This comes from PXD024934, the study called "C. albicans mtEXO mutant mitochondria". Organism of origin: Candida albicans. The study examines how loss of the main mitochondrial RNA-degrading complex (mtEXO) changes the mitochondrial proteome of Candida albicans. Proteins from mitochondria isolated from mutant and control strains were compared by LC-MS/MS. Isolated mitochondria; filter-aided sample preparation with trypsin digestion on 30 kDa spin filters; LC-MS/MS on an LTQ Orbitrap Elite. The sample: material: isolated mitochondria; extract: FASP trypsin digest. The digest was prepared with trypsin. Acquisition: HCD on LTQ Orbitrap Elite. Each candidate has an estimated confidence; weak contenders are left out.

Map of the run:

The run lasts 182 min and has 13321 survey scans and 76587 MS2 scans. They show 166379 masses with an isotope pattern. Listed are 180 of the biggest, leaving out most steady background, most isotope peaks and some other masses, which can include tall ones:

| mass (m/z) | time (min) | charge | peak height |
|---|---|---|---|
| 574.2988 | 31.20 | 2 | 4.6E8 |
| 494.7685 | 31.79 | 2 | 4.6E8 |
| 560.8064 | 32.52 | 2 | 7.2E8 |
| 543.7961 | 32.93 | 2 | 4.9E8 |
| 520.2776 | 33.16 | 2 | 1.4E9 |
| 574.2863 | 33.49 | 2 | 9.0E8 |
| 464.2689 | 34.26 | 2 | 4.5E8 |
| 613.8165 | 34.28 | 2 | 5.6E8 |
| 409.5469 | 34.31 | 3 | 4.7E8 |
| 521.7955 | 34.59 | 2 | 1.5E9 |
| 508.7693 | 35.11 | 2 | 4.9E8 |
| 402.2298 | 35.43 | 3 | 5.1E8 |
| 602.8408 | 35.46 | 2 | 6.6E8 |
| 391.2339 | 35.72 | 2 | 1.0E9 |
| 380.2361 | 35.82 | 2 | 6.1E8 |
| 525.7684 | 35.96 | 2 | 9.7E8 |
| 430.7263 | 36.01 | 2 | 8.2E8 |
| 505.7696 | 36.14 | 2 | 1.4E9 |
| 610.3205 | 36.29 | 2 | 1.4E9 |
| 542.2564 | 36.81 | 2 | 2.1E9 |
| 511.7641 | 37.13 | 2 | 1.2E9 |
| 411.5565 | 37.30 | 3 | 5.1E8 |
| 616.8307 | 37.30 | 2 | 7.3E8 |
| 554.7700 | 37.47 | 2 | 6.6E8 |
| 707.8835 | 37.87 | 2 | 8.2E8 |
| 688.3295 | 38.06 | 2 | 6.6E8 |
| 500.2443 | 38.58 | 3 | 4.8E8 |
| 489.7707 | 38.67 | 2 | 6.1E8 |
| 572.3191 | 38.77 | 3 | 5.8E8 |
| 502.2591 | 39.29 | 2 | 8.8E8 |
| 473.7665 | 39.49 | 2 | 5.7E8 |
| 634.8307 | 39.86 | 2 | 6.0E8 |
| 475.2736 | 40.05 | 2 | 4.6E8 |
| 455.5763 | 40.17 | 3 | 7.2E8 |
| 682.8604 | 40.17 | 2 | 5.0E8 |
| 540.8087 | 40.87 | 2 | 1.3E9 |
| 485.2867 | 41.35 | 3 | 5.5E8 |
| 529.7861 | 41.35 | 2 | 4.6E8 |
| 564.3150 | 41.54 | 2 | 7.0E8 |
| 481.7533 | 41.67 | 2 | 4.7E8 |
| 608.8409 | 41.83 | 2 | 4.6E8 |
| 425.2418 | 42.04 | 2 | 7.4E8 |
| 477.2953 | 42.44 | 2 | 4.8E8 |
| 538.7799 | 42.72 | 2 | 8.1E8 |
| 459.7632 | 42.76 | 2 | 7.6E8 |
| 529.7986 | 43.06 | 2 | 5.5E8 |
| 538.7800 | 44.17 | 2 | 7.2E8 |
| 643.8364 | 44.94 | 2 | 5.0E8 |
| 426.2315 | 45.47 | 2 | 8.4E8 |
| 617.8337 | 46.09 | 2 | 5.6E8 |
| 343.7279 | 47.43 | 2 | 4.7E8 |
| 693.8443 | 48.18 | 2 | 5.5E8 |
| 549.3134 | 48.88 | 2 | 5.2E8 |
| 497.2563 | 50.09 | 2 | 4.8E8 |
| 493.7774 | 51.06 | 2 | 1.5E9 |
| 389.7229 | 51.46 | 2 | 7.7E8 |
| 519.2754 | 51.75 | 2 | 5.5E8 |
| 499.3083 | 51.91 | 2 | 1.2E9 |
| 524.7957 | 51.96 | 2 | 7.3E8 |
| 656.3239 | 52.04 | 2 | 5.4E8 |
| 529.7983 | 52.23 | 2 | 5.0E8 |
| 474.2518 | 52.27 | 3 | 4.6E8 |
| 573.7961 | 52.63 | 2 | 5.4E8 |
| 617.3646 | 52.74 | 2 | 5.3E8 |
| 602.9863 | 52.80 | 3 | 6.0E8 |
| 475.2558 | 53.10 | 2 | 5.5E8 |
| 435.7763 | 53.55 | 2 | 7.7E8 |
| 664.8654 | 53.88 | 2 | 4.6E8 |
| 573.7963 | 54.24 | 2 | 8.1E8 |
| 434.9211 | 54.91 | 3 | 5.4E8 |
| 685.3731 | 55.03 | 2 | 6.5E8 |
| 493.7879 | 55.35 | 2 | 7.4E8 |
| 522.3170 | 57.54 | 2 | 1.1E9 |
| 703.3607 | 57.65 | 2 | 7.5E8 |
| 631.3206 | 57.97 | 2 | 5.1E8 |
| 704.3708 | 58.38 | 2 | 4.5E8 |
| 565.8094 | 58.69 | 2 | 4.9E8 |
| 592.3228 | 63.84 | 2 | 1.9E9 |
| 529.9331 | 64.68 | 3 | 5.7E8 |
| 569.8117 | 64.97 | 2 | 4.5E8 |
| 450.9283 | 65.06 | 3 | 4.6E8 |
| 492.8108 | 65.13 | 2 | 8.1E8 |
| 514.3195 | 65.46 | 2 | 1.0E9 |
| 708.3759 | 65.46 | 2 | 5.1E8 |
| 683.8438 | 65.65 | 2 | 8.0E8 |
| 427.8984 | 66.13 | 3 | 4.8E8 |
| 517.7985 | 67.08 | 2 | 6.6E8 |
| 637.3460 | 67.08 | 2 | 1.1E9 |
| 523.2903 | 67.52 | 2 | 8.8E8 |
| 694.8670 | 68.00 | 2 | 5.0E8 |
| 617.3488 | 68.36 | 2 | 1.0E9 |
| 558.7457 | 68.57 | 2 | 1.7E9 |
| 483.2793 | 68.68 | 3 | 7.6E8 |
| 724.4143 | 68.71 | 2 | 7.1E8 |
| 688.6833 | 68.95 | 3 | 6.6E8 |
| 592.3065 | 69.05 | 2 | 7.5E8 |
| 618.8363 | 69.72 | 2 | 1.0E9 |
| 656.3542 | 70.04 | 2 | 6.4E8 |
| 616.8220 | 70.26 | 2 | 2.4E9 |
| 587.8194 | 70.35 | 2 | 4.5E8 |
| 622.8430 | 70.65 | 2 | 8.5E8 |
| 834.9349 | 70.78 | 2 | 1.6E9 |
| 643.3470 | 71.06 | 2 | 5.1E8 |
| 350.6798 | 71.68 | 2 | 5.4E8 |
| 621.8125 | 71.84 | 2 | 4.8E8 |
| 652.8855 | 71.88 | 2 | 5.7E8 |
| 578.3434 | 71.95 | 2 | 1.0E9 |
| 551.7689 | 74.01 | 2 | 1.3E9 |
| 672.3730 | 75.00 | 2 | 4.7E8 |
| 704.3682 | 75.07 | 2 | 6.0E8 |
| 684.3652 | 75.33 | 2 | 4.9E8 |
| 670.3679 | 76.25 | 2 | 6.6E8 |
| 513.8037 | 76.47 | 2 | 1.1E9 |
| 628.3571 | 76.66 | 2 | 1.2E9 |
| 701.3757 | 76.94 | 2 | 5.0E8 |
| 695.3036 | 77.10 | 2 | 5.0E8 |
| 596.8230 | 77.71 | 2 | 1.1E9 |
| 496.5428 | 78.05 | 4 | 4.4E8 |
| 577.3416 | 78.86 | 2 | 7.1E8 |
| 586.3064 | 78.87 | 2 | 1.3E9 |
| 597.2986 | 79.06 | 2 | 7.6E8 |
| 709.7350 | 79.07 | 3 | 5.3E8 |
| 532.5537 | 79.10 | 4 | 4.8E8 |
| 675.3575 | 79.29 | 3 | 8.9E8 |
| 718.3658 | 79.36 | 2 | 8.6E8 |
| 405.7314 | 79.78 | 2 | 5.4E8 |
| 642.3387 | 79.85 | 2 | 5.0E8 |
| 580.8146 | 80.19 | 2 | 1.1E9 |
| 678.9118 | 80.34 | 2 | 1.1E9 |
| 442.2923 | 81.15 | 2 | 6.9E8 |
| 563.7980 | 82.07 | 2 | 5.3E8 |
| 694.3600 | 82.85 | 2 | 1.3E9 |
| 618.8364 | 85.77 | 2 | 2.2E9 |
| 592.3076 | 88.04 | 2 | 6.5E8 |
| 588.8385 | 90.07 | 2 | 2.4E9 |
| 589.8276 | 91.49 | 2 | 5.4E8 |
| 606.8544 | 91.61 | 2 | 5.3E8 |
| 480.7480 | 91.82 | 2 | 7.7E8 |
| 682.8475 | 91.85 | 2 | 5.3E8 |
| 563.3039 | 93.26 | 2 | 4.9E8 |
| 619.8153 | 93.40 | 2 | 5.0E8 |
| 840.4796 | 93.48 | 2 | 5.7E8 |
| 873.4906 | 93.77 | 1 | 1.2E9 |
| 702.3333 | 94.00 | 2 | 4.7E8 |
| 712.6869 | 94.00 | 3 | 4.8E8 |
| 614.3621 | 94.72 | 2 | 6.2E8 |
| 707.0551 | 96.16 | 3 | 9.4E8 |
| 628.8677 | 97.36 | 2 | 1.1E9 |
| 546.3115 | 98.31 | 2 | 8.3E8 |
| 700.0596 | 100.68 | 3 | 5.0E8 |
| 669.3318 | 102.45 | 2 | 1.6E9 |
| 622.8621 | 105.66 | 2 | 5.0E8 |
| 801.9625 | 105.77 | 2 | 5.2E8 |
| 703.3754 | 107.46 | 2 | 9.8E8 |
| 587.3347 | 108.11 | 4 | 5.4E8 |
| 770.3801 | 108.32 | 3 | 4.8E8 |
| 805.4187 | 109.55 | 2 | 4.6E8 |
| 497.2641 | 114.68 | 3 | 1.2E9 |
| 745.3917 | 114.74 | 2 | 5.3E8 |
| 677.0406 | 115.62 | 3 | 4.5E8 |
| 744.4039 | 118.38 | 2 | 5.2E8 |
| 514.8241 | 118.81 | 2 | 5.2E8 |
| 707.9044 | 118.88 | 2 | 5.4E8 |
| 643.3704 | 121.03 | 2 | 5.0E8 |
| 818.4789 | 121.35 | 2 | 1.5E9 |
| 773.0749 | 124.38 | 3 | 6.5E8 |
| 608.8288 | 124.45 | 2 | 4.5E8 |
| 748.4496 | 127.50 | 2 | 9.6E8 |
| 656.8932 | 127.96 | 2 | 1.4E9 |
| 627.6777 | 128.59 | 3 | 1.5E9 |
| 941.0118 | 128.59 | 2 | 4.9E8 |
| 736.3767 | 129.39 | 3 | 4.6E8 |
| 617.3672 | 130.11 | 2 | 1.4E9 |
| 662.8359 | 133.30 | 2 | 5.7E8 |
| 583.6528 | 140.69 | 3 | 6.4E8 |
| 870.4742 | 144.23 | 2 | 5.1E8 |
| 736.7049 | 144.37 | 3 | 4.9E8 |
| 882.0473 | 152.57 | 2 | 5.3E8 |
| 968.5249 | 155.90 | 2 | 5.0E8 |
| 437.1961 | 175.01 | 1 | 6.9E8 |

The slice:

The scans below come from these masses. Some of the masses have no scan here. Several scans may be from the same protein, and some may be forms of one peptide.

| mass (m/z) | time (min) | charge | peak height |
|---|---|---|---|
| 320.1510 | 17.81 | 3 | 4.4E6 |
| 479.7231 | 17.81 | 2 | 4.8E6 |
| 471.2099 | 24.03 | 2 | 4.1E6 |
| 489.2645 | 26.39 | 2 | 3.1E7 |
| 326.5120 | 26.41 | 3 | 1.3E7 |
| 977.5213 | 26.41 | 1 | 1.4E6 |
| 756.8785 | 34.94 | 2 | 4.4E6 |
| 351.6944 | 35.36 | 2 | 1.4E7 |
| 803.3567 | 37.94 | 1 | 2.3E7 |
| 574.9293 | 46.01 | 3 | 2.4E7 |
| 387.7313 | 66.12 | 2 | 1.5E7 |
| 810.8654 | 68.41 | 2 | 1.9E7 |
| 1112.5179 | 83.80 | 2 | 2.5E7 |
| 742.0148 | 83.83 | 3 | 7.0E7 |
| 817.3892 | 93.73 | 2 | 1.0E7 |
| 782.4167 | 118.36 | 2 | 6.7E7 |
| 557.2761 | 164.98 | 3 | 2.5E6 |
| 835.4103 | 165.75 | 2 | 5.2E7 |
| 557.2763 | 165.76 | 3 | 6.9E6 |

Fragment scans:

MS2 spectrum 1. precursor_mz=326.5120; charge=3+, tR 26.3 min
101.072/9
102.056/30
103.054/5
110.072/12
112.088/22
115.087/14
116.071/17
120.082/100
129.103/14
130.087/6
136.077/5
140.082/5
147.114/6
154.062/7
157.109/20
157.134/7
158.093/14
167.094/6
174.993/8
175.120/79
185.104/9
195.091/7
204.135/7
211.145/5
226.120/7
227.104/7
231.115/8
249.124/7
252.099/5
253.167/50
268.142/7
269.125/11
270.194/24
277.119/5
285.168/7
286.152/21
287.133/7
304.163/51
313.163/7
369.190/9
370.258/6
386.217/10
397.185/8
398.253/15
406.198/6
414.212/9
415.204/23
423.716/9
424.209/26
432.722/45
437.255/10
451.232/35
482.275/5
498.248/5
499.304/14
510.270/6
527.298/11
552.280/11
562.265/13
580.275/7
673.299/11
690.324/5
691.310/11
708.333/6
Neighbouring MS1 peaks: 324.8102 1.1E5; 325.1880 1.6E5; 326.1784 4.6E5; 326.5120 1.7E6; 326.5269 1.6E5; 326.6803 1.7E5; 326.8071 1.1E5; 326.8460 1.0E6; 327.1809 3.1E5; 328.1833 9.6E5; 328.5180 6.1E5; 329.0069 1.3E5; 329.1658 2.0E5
Labelled peaks:
101.072  imm Q
102.056  imm E
112.088  imm R-NH3
120.082  imm F
157.109  y1-H2O
158.093  y1-NH3
175.120  y1
226.120  y3++
249.124  internal EF-CO
253.167  b2-NH3
270.194  b2
277.119  internal EF
285.168  internal RQ
286.152  y2-H2O
287.133  y2-NH3
304.163  y2
370.258  a3
398.253  b3
414.212  internal RQE
423.716  y6-H2O++
424.209  y6-NH3++
432.722  y6++
451.232  y3
499.304  a4
510.270  b4-NH3
527.298  b4
562.265  y4-H2O
580.275  y4
690.324  y5-H2O
691.310  y5-NH3
708.333  y5
Top candidate: IRQEFER
Assignment confidence: 0.99
Source protein: Complex 1 LYR protein domain-containing protein (CAALFM_C100700WA, Q5ABD5)

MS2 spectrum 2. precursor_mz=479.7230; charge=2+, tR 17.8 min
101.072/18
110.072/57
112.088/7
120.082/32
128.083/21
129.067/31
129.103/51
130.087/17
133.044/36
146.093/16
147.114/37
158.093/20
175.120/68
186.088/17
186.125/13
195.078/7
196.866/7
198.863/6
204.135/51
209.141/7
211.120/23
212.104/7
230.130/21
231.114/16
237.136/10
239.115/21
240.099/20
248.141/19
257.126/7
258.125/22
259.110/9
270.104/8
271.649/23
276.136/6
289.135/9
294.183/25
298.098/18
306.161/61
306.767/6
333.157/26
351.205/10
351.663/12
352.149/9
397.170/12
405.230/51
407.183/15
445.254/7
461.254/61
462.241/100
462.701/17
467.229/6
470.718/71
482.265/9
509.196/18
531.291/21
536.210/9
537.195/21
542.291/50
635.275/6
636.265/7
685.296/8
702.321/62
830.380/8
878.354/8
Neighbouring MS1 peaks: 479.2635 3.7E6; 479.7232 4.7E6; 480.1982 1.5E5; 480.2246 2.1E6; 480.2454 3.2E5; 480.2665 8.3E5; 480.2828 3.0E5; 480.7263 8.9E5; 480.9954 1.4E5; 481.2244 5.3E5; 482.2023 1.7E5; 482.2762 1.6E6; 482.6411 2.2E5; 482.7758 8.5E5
Labelled peaks:
101.072  a1
110.072  imm H
112.088  imm R-NH3
133.044  imm C(cam)
158.093  y1-NH3
175.120  y1
209.141  internal HV-CO
237.136  internal HV
239.115  b2-H2O
240.099  b2-NH3
257.126  b2
270.104  internal C[+57.0215]H-CO
271.649  y4++
289.135  y2-NH3
298.098  internal C[+57.0215]H
306.161  y2
351.663  y5++
397.170  internal C[+57.0215]HV
405.230  y3
407.183  y6-NH3++
470.718  precursor-H2O++
536.210  b4-H2O
537.195  b4-NH3
542.291  y4
635.275  b5-H2O
636.265  b5-NH3
685.296  y5-NH3
702.321  y5
830.380  y6
Top candidate: QQC[+57.0215]HVMR
Assignment confidence: 0.99
Source protein: Complex 1 LYR protein domain-containing protein (CAALFM_C100700WA, Q5ABD5)

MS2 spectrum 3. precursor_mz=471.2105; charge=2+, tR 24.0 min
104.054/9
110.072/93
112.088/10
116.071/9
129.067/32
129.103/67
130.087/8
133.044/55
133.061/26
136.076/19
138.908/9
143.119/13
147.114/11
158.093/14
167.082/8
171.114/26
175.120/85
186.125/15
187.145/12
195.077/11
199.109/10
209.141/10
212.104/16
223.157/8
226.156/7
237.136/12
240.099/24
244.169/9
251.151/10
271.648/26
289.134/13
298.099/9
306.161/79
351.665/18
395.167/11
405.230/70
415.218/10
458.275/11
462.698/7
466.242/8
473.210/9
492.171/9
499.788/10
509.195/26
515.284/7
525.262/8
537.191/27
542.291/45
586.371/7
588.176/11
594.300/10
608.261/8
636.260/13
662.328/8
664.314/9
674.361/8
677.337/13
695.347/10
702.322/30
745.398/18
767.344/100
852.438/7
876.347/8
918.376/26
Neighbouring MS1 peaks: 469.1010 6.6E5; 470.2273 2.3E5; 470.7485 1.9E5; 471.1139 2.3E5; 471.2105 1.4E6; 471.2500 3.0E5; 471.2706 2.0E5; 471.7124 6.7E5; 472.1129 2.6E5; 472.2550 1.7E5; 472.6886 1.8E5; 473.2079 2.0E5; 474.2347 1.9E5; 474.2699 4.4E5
Against scan 2, the neutral mass is about 17.02 Da lighter. The peaks in common include scan 2's y1, y2, y3, y4, y4++, y5 and y5++. Shifted by that mass: scan 2's b2 to 240.099.
Labelled peaks:
104.054  imm M
110.072  imm H
112.088  imm R-NH3
133.044  imm C(cam)
158.093  y1-NH3
175.120  y1
209.141  internal HV-CO
212.104  a2
237.136  internal HV
240.099  b2
271.648  y4++
289.134  y2-NH3
298.099  internal C[+57.0215]H
306.161  y2
351.665  y5++
405.230  y3
462.698  precursor-NH3++
509.195  a4
525.262  y4-NH3
537.191  b4
542.291  y4
608.261  a5
636.260  b5
702.322  y5
Top candidate: [-17.0265]-QQC[+57.0215]HVMR
Assignment confidence: 0.99
Source protein: Complex 1 LYR protein domain-containing protein (CAALFM_C100700WA, Q5ABD5)

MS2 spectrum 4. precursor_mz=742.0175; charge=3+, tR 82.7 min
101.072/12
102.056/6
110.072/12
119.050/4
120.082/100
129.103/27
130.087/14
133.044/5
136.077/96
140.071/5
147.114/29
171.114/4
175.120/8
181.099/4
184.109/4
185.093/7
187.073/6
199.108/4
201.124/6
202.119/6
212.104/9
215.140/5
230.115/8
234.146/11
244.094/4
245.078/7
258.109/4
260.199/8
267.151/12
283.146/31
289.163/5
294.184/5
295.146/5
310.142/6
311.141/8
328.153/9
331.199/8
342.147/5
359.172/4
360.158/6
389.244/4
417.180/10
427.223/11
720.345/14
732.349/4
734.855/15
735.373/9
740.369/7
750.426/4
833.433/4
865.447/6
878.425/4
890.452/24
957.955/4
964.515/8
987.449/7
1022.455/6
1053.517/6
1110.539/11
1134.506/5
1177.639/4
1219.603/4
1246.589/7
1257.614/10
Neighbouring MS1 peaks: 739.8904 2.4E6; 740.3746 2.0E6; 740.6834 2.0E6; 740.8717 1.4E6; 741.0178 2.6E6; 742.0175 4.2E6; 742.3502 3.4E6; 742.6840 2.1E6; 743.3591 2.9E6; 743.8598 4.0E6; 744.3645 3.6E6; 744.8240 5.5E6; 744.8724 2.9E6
Labelled peaks:
101.072  imm Q
102.056  imm E
120.082  imm F
129.103  y1-H2O
130.087  y1-NH3
136.077  imm Y
147.114  y1
230.115  internal EQ-CO
245.078  internal DE
258.109  internal EQ
283.146  a2
311.141  b2
750.426  y6
865.447  y7
964.515  y8
1177.639  y10
Top candidate: YFDEQNSYNVVDKNDFVK
Assignment confidence: 0.90
Source protein: Complex 1 LYR protein domain-containing protein (CAALFM_C100700WA, Q5ABD5)

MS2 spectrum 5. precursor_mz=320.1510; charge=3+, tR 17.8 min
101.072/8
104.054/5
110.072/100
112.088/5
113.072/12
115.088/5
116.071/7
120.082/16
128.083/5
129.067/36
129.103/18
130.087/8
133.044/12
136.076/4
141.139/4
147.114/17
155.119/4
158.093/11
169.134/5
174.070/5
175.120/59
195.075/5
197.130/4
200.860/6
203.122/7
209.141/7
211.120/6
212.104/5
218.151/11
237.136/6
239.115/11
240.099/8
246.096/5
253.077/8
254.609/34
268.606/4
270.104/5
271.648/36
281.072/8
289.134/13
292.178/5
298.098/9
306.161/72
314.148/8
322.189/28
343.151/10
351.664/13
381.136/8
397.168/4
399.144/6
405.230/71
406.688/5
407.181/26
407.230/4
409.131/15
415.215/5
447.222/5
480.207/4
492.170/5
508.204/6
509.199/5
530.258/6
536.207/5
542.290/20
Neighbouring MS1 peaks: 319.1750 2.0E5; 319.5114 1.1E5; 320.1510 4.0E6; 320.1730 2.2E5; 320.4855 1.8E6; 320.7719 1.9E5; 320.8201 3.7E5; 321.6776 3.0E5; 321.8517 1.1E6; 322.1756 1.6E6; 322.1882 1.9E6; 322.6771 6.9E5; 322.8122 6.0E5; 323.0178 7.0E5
The same neutral mass as scan 2, at another charge and at about the same time. The peaks in common include that scan's y1, y2, y3, y4, y4++ and y5++.
Labelled peaks:
101.072  a1
104.054  imm M
110.072  imm H
112.088  imm R-NH3
133.044  imm C(cam)
158.093  y1-NH3
175.120  y1
209.141  internal HV-CO
237.136  internal HV
239.115  b2-H2O
240.099  b2-NH3
268.606  b4-H2O++
270.104  internal C[+57.0215]H-CO
271.648  y4++
289.134  y2-NH3
298.098  internal C[+57.0215]H
306.161  y2
314.148  precursor-H2O+++
343.151  y5-NH3++
351.664  y5++
397.168  internal C[+57.0215]HV
399.144  b3-H2O
405.230  y3
407.181  y6-NH3++
536.207  b4-H2O
542.290  y4
Top candidate: QQC[+57.0215]HVMR
Assignment confidence: 0.99
Source protein: Complex 1 LYR protein domain-containing protein (CAALFM_C100700WA, Q5ABD5)

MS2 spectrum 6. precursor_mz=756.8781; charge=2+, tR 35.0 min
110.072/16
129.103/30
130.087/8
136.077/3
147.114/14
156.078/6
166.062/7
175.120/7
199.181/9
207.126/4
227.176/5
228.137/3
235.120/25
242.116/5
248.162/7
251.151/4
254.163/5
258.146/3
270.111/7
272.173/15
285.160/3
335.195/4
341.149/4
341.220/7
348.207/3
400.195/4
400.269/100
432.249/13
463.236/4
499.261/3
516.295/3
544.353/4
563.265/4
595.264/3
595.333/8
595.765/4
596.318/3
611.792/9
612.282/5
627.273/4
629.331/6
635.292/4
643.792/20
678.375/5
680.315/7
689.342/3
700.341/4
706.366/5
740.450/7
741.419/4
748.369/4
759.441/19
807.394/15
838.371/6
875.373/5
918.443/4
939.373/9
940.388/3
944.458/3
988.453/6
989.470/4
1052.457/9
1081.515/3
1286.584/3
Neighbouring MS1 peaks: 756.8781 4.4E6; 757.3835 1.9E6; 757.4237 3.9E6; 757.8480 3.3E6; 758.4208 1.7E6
Labelled peaks:
110.072  imm H
129.103  y1-H2O
130.087  y1-NH3
136.077  imm Y
147.114  y1
199.181  a2
227.176  b2
248.162  y2
335.195  y3
341.220  b3
432.249  y4
643.792  y11++
678.375  a6
689.342  b6-NH3
700.341  y12++
706.366  b6
748.369  precursor-NH3++
807.394  y7
918.443  b8
944.458  y8
1081.515  b9
1286.584  y11
Top candidate: ILNNNHPDYPSTK
Assignment confidence: 0.99
Source protein: Hrq2p (HRQ2, A0A1D8PLX5)

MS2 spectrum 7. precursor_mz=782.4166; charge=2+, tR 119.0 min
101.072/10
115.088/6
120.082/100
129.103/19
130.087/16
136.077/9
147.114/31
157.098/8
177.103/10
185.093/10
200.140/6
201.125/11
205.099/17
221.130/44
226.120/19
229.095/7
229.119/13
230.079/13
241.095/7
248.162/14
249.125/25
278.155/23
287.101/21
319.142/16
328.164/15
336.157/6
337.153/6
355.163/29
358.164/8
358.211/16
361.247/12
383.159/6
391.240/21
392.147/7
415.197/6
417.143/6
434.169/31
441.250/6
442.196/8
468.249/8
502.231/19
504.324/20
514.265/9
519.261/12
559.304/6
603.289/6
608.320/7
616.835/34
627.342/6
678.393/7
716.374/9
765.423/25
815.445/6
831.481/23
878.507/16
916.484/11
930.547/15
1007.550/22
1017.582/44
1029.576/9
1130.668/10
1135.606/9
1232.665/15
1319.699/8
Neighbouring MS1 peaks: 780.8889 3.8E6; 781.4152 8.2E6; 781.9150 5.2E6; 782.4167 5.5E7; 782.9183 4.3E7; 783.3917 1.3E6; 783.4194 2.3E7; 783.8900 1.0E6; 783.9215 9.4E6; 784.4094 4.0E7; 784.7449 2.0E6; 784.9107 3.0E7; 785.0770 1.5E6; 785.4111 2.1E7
Labelled peaks:
120.082  imm F
129.103  y1-H2O
130.087  y1-NH3
147.114  y1
177.103  a2
205.099  b2
278.155  y2
287.101  internal GND
319.142  b3
328.164  internal VNN
391.240  y3
415.197  internal SVNN
417.143  b4-NH3
434.169  b4
441.250  internal NNVL
504.324  y4
831.481  y7
930.547  y8
1017.582  y9
1130.668  y10
Top candidate: FGNDLSVNNVLLMK
Assignment confidence: 0.99
Source protein: Complex 1 LYR protein domain-containing protein (CAALFM_C100700WA, Q5ABD5)

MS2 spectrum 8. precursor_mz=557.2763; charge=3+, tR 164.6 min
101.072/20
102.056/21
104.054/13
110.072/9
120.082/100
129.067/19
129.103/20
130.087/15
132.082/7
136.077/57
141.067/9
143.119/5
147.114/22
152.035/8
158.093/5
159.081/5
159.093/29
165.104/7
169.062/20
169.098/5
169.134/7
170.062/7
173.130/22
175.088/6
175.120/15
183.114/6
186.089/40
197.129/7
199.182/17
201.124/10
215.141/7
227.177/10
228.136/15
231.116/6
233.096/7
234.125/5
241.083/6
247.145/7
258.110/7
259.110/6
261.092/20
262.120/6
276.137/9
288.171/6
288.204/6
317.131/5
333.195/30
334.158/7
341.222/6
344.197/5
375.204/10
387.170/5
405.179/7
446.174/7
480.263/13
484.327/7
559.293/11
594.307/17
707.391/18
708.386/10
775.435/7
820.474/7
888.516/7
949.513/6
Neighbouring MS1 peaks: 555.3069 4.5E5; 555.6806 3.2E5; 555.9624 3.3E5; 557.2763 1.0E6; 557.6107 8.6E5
Labelled peaks:
101.072  imm Q
102.056  imm E
104.054  imm M
120.082  imm F
129.103  y1-H2O
130.087  y1-NH3
147.114  y1
158.093  a2
159.093  imm W
169.062  b2-NH3
186.089  b2
199.182  internal LI-CO
227.177  internal LI
228.136  internal IN
233.096  internal ME-CO
234.125  internal NF-CO
258.110  internal QE
261.092  internal ME
262.120  internal NF
276.137  internal FQ
317.131  b3
333.195  y2
334.158  internal FW
341.222  internal LIN
375.204  internal INF
387.170  internal EFQ-H2O
405.179  internal EFQ
446.174  b4
480.263  y3
594.307  y4
707.391  y5
820.474  y6
949.513  y7
Top candidate: GQMEFQELINFWK
Assignment confidence: 0.99
Source protein: Complex 1 LYR protein domain-containing protein (CAALFM_C100700WA, Q5ABD5)

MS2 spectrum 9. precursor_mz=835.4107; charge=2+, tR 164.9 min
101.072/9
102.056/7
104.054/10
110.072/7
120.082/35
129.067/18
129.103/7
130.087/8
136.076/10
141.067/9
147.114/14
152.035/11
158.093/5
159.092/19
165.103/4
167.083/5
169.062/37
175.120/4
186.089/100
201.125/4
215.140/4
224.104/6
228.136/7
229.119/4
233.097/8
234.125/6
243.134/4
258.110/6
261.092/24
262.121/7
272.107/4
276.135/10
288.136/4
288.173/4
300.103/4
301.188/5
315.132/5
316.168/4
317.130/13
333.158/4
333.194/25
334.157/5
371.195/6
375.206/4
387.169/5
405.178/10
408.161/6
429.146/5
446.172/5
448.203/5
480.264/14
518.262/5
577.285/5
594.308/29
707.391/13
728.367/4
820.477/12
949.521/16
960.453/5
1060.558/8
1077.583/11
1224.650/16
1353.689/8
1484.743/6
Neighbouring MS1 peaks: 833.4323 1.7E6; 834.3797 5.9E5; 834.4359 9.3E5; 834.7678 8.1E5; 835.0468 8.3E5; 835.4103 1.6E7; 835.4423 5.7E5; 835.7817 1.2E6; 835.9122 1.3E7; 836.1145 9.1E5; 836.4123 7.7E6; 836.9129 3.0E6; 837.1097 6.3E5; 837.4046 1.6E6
The same neutral mass as scan 8, in a different charge state and at about the same time. Recurring here: that scan's b4, y1, y2, y3, y4, y5, y6 and y7.
Labelled peaks:
101.072  imm Q
102.056  imm E
104.054  imm M
120.082  imm F
129.103  y1-H2O
130.087  y1-NH3
147.114  y1
158.093  a2
159.092  imm W
169.062  b2-NH3
186.089  b2
215.140  internal EL-CO
228.136  internal IN
233.097  internal ME-CO
234.125  internal NF-CO
243.134  internal EL
258.110  internal QE
261.092  internal ME
262.121  internal NF
276.135  internal FQ
300.103  b3-NH3
316.168  y2-NH3
317.130  b3
333.194  y2
334.157  internal FW
371.195  internal QEL
375.206  internal INF
387.169  internal EFQ-H2O
405.178  internal EFQ
408.161  internal MEF
429.146  b4-NH3
446.172  b4
448.203  internal NFW
480.264  y3
518.262  internal FQEL
577.285  y4-NH3
594.308  y4
707.391  y5
820.477  y6
949.521  y7
1060.558  y8-NH3
1077.583  y8
1224.650  y9
1353.689  y10
1484.743  y11
Top candidate: GQMEFQELINFWK
Assignment confidence: 0.99
Source protein: Complex 1 LYR protein domain-containing protein (CAALFM_C100700WA, Q5ABD5)

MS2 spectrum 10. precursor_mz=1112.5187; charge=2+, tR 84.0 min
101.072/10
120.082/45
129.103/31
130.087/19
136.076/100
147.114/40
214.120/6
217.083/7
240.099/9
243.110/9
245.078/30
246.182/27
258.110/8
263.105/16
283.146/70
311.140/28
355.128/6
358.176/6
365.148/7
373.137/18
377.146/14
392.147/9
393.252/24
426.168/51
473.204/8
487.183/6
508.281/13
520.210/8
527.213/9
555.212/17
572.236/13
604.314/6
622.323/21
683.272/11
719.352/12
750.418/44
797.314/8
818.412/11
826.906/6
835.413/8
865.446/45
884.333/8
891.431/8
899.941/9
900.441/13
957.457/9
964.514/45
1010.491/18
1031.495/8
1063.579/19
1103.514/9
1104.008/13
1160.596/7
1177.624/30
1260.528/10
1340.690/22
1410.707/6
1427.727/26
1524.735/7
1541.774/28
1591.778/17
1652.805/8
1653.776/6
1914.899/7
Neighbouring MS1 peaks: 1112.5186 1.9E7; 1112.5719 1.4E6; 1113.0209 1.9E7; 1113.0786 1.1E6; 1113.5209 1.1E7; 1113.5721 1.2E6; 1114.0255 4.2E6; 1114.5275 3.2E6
The same neutral mass as scan 4, at another charge. The peaks in common include scan 4's b2, y1, y6, y7, y8 and y10.
Labelled peaks:
101.072  imm Q
120.082  imm F
129.103  y1-H2O
130.087  y1-NH3
136.076  imm Y
147.114  y1
214.120  internal NV
217.083  internal DE-CO
240.099  internal EQ-H2O
243.110  internal QN
245.078  internal DE
246.182  y2
258.110  internal EQ
263.105  internal FD
283.146  a2
311.140  b2
355.128  internal DEQ-H2O
358.176  internal DKN
365.148  internal NSY
373.137  internal DEQ
377.146  internal NDF
392.147  internal FDE
393.252  y3
426.168  b3
473.204  internal DKND
487.183  internal DEQN
508.281  y4
520.210  internal FDEQ
527.213  a4
555.212  b4
604.314  y5-H2O
622.323  y5
683.272  b5
750.418  y6
797.314  b6
826.906  y14-NH3++
835.413  y14++
865.446  y7
891.431  y15-NH3++
899.941  y15++
900.441  y15++ isotope
957.457  y16++
964.514  y8
1063.579  y9
1103.514  precursor-H2O++
1104.008  precursor-NH3++
1160.596  y10-NH3
1177.624  y10
1260.528  b10
1340.690  y11
1410.707  y12-NH3
1427.727  y12
1524.735  y13-NH3
1541.774  y13
1652.805  y14-NH3
Top candidate: YFDEQNSYNVVDKNDFVK
Assignment confidence: 0.99
Source protein: Complex 1 LYR protein domain-containing protein (CAALFM_C100700WA, Q5ABD5)

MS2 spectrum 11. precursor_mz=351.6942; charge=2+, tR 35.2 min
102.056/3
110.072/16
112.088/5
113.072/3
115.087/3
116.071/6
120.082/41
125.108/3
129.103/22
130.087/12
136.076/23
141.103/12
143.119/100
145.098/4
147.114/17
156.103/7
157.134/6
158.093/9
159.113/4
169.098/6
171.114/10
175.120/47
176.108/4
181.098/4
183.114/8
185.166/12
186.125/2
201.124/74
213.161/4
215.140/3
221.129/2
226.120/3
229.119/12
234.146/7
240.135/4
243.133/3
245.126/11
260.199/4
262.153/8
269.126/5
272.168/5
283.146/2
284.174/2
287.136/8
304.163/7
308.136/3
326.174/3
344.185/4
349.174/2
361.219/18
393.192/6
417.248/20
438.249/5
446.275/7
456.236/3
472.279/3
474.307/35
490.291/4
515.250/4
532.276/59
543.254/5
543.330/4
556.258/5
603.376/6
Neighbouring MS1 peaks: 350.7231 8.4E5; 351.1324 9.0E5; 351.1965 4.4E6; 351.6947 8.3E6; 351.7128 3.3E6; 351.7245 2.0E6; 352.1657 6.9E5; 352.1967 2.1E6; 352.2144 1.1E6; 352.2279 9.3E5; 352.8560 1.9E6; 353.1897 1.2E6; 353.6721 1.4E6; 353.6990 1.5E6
Labelled peaks:
102.056  imm E
129.103  y1-H2O
130.087  y1-NH3
143.119  a2
147.114  y1
171.114  b2
515.250  y5-NH3
532.276  y5
Top candidate: AVEAANK
Assignment confidence: 0.45
Source protein: Dihydroxyacetone kinase (DAK2, A0A1D8PEI2), if the peptide is right

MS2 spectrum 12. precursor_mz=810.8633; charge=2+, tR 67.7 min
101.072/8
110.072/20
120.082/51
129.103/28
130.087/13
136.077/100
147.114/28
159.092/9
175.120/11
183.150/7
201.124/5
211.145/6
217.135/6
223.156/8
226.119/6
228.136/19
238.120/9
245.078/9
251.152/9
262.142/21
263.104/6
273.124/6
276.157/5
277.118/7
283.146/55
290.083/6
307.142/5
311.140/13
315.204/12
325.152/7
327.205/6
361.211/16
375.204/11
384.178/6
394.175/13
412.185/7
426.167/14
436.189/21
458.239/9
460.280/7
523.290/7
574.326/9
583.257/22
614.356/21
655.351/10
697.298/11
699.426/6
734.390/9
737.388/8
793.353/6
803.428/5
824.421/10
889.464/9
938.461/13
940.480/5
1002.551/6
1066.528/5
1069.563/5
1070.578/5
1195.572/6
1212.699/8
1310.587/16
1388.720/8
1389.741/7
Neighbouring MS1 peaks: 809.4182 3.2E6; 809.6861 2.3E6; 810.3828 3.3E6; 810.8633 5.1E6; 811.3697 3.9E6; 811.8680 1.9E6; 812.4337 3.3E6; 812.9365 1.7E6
Relative to scan 10, the neutral mass is about 603.31 Da lighter. Recurring here: scan 10's b2, b3 and y1. Shifted by that mass: that scan's y7 to 262.142 (y2 here), y8 to 361.211 (y3 here), y9 to 460.280 (y4 here), y10 to 574.326 (y5 here), y11 to 737.388 (y6 here).
Labelled peaks:
101.072  imm Q
120.082  imm F
129.103  y1-H2O
130.087  y1-NH3
136.077  imm Y
147.114  y1
245.078  internal DE
262.142  y2
263.104  internal FD
283.146  a2
311.140  b2
361.211  y3
426.167  b3
460.280  y4
574.326  y5
737.388  y6
824.421  y7
938.461  y8
1066.528  y9
1195.572  y10
1310.587  y11
Top candidate: YFDEQNSYNVVDK
Assignment confidence: 0.99
Source protein: Complex 1 LYR protein domain-containing protein (CAALFM_C100700WA, Q5ABD5)

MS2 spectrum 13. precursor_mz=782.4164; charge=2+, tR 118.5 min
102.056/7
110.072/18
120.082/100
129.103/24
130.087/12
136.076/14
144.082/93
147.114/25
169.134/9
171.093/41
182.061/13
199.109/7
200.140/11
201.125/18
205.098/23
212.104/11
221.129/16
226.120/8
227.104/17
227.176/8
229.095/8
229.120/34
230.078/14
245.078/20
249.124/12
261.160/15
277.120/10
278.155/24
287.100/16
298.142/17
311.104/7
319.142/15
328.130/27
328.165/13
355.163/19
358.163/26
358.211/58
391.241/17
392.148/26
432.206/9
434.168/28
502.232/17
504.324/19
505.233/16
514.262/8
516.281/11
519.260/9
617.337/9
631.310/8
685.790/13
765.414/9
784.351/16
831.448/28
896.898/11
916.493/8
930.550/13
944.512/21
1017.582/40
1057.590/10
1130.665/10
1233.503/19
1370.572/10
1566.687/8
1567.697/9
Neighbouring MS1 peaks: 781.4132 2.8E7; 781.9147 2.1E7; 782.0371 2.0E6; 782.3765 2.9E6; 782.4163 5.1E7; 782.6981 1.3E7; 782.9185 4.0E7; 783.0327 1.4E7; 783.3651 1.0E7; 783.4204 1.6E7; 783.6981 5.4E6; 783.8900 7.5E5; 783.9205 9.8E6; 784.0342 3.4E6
Same precursor as scan 7. Recurring here: scan 7's b4, y1, y2, y3, y4, y8, y9 and y10.
Labelled peaks:
120.082  imm F
129.103  y1-H2O
130.087  y1-NH3
147.114  y1
205.098  b2
278.155  y2
287.100  internal GND
319.142  b3
328.165  internal VNN
391.241  y3
434.168  b4
504.324  y4
930.550  y8
1017.582  y9
1130.665  y10
Top candidate: FGNDLSVNNVLLMK
Assignment confidence: 0.99
Source protein: Complex 1 LYR protein domain-containing protein (CAALFM_C100700WA, Q5ABD5)

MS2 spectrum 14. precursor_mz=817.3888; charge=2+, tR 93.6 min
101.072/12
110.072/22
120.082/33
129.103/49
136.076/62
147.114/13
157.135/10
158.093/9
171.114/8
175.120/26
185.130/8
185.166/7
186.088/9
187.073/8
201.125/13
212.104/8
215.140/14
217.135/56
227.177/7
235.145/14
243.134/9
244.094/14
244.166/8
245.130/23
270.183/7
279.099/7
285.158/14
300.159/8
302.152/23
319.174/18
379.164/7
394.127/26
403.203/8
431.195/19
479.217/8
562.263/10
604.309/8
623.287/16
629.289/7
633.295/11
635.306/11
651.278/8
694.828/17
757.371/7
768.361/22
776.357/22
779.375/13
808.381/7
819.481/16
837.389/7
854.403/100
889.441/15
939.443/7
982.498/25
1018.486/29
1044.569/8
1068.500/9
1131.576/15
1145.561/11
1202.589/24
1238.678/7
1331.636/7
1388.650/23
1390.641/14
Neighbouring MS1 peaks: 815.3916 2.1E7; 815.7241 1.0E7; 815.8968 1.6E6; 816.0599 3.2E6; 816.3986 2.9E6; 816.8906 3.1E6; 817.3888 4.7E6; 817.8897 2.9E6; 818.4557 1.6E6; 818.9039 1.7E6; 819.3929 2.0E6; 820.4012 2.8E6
Labelled peaks: none made
Top candidate: unidentified

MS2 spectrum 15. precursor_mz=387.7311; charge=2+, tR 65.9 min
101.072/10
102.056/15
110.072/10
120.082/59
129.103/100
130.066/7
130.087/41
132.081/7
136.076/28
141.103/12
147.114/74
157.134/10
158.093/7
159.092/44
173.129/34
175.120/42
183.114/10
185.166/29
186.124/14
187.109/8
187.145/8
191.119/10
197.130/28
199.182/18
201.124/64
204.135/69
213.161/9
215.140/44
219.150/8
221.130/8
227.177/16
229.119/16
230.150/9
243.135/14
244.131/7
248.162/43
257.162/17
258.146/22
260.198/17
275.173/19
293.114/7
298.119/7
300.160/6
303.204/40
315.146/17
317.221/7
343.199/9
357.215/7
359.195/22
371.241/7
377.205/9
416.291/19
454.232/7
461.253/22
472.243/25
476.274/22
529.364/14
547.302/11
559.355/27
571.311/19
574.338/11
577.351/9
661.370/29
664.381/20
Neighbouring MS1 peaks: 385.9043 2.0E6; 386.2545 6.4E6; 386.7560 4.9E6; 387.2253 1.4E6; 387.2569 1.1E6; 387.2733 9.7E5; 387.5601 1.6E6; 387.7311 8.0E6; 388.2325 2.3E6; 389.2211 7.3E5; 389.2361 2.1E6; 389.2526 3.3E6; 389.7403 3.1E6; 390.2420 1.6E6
Labelled peaks:
101.072  imm Q
158.093  y1-NH3
173.129  a2
175.120  y1
183.114  b2-H2O
201.124  b2
574.338  y5
661.370  y6
Top candidate: ISQTGIR
Assignment confidence: 0.50
Next best: LTKPMGK (confidence 0.20)
Source protein: rRNA-processing protein EFG1 (CAALFM_C504910WA, Q5AK42), if the peptide is right

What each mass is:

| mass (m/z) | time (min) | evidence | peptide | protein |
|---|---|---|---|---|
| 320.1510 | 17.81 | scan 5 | QQC[+57.0215]HVMR | Complex 1 LYR protein domain-containing protein (Q5ABD5) |
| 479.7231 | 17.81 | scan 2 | QQC[+57.0215]HVMR | Complex 1 LYR protein domain-containing protein (Q5ABD5) |
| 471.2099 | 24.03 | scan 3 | [-17.0265]-QQC[+57.0215]HVMR | Complex 1 LYR protein domain-containing protein (Q5ABD5) |
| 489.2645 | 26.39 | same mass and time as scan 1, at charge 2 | IRQEFER | Complex 1 LYR protein domain-containing protein (Q5ABD5) |
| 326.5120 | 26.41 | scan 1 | IRQEFER | Complex 1 LYR protein domain-containing protein (Q5ABD5) |
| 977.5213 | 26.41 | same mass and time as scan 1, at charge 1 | IRQEFER | Complex 1 LYR protein domain-containing protein (Q5ABD5) |
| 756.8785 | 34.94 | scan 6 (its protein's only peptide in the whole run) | ILNNNHPDYPSTK | HRQ2 (rests on one peptide) |
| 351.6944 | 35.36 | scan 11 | AVEAANK (only a guess) | DAK2, if the peptide is right |
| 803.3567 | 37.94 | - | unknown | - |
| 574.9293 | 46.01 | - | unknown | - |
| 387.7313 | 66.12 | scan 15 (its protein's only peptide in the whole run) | ISQTGIR (only a guess) | CAALFM_C504910WA, if the peptide is right (rests on one peptide) |
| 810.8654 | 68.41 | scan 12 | YFDEQNSYNVVDK | Complex 1 LYR protein domain-containing protein (Q5ABD5) |
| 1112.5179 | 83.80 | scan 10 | YFDEQNSYNVVDKNDFVK | Complex 1 LYR protein domain-containing protein (Q5ABD5) |
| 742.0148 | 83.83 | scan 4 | YFDEQNSYNVVDKNDFVK | Complex 1 LYR protein domain-containing protein (Q5ABD5) |
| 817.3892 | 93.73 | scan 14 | unknown | - |
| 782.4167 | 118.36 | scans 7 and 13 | FGNDLSVNNVLLMK | Complex 1 LYR protein domain-containing protein (Q5ABD5) |
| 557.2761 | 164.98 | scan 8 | GQMEFQELINFWK | Complex 1 LYR protein domain-containing protein (Q5ABD5) |
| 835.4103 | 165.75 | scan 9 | GQMEFQELINFWK | Complex 1 LYR protein domain-containing protein (Q5ABD5) |
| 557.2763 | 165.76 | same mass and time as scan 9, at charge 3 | GQMEFQELINFWK | Complex 1 LYR protein domain-containing protein (Q5ABD5) |

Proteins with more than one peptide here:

- Scans 1, 2, 3, 4, 5, 7, 8, 9, 10, 12 and 13: 6 peptides of Complex 1 LYR protein domain-containing protein (CAALFM_C100700WA, Q5ABD5). These scans cover residues 55-61 and 64-115 of its 121 residues.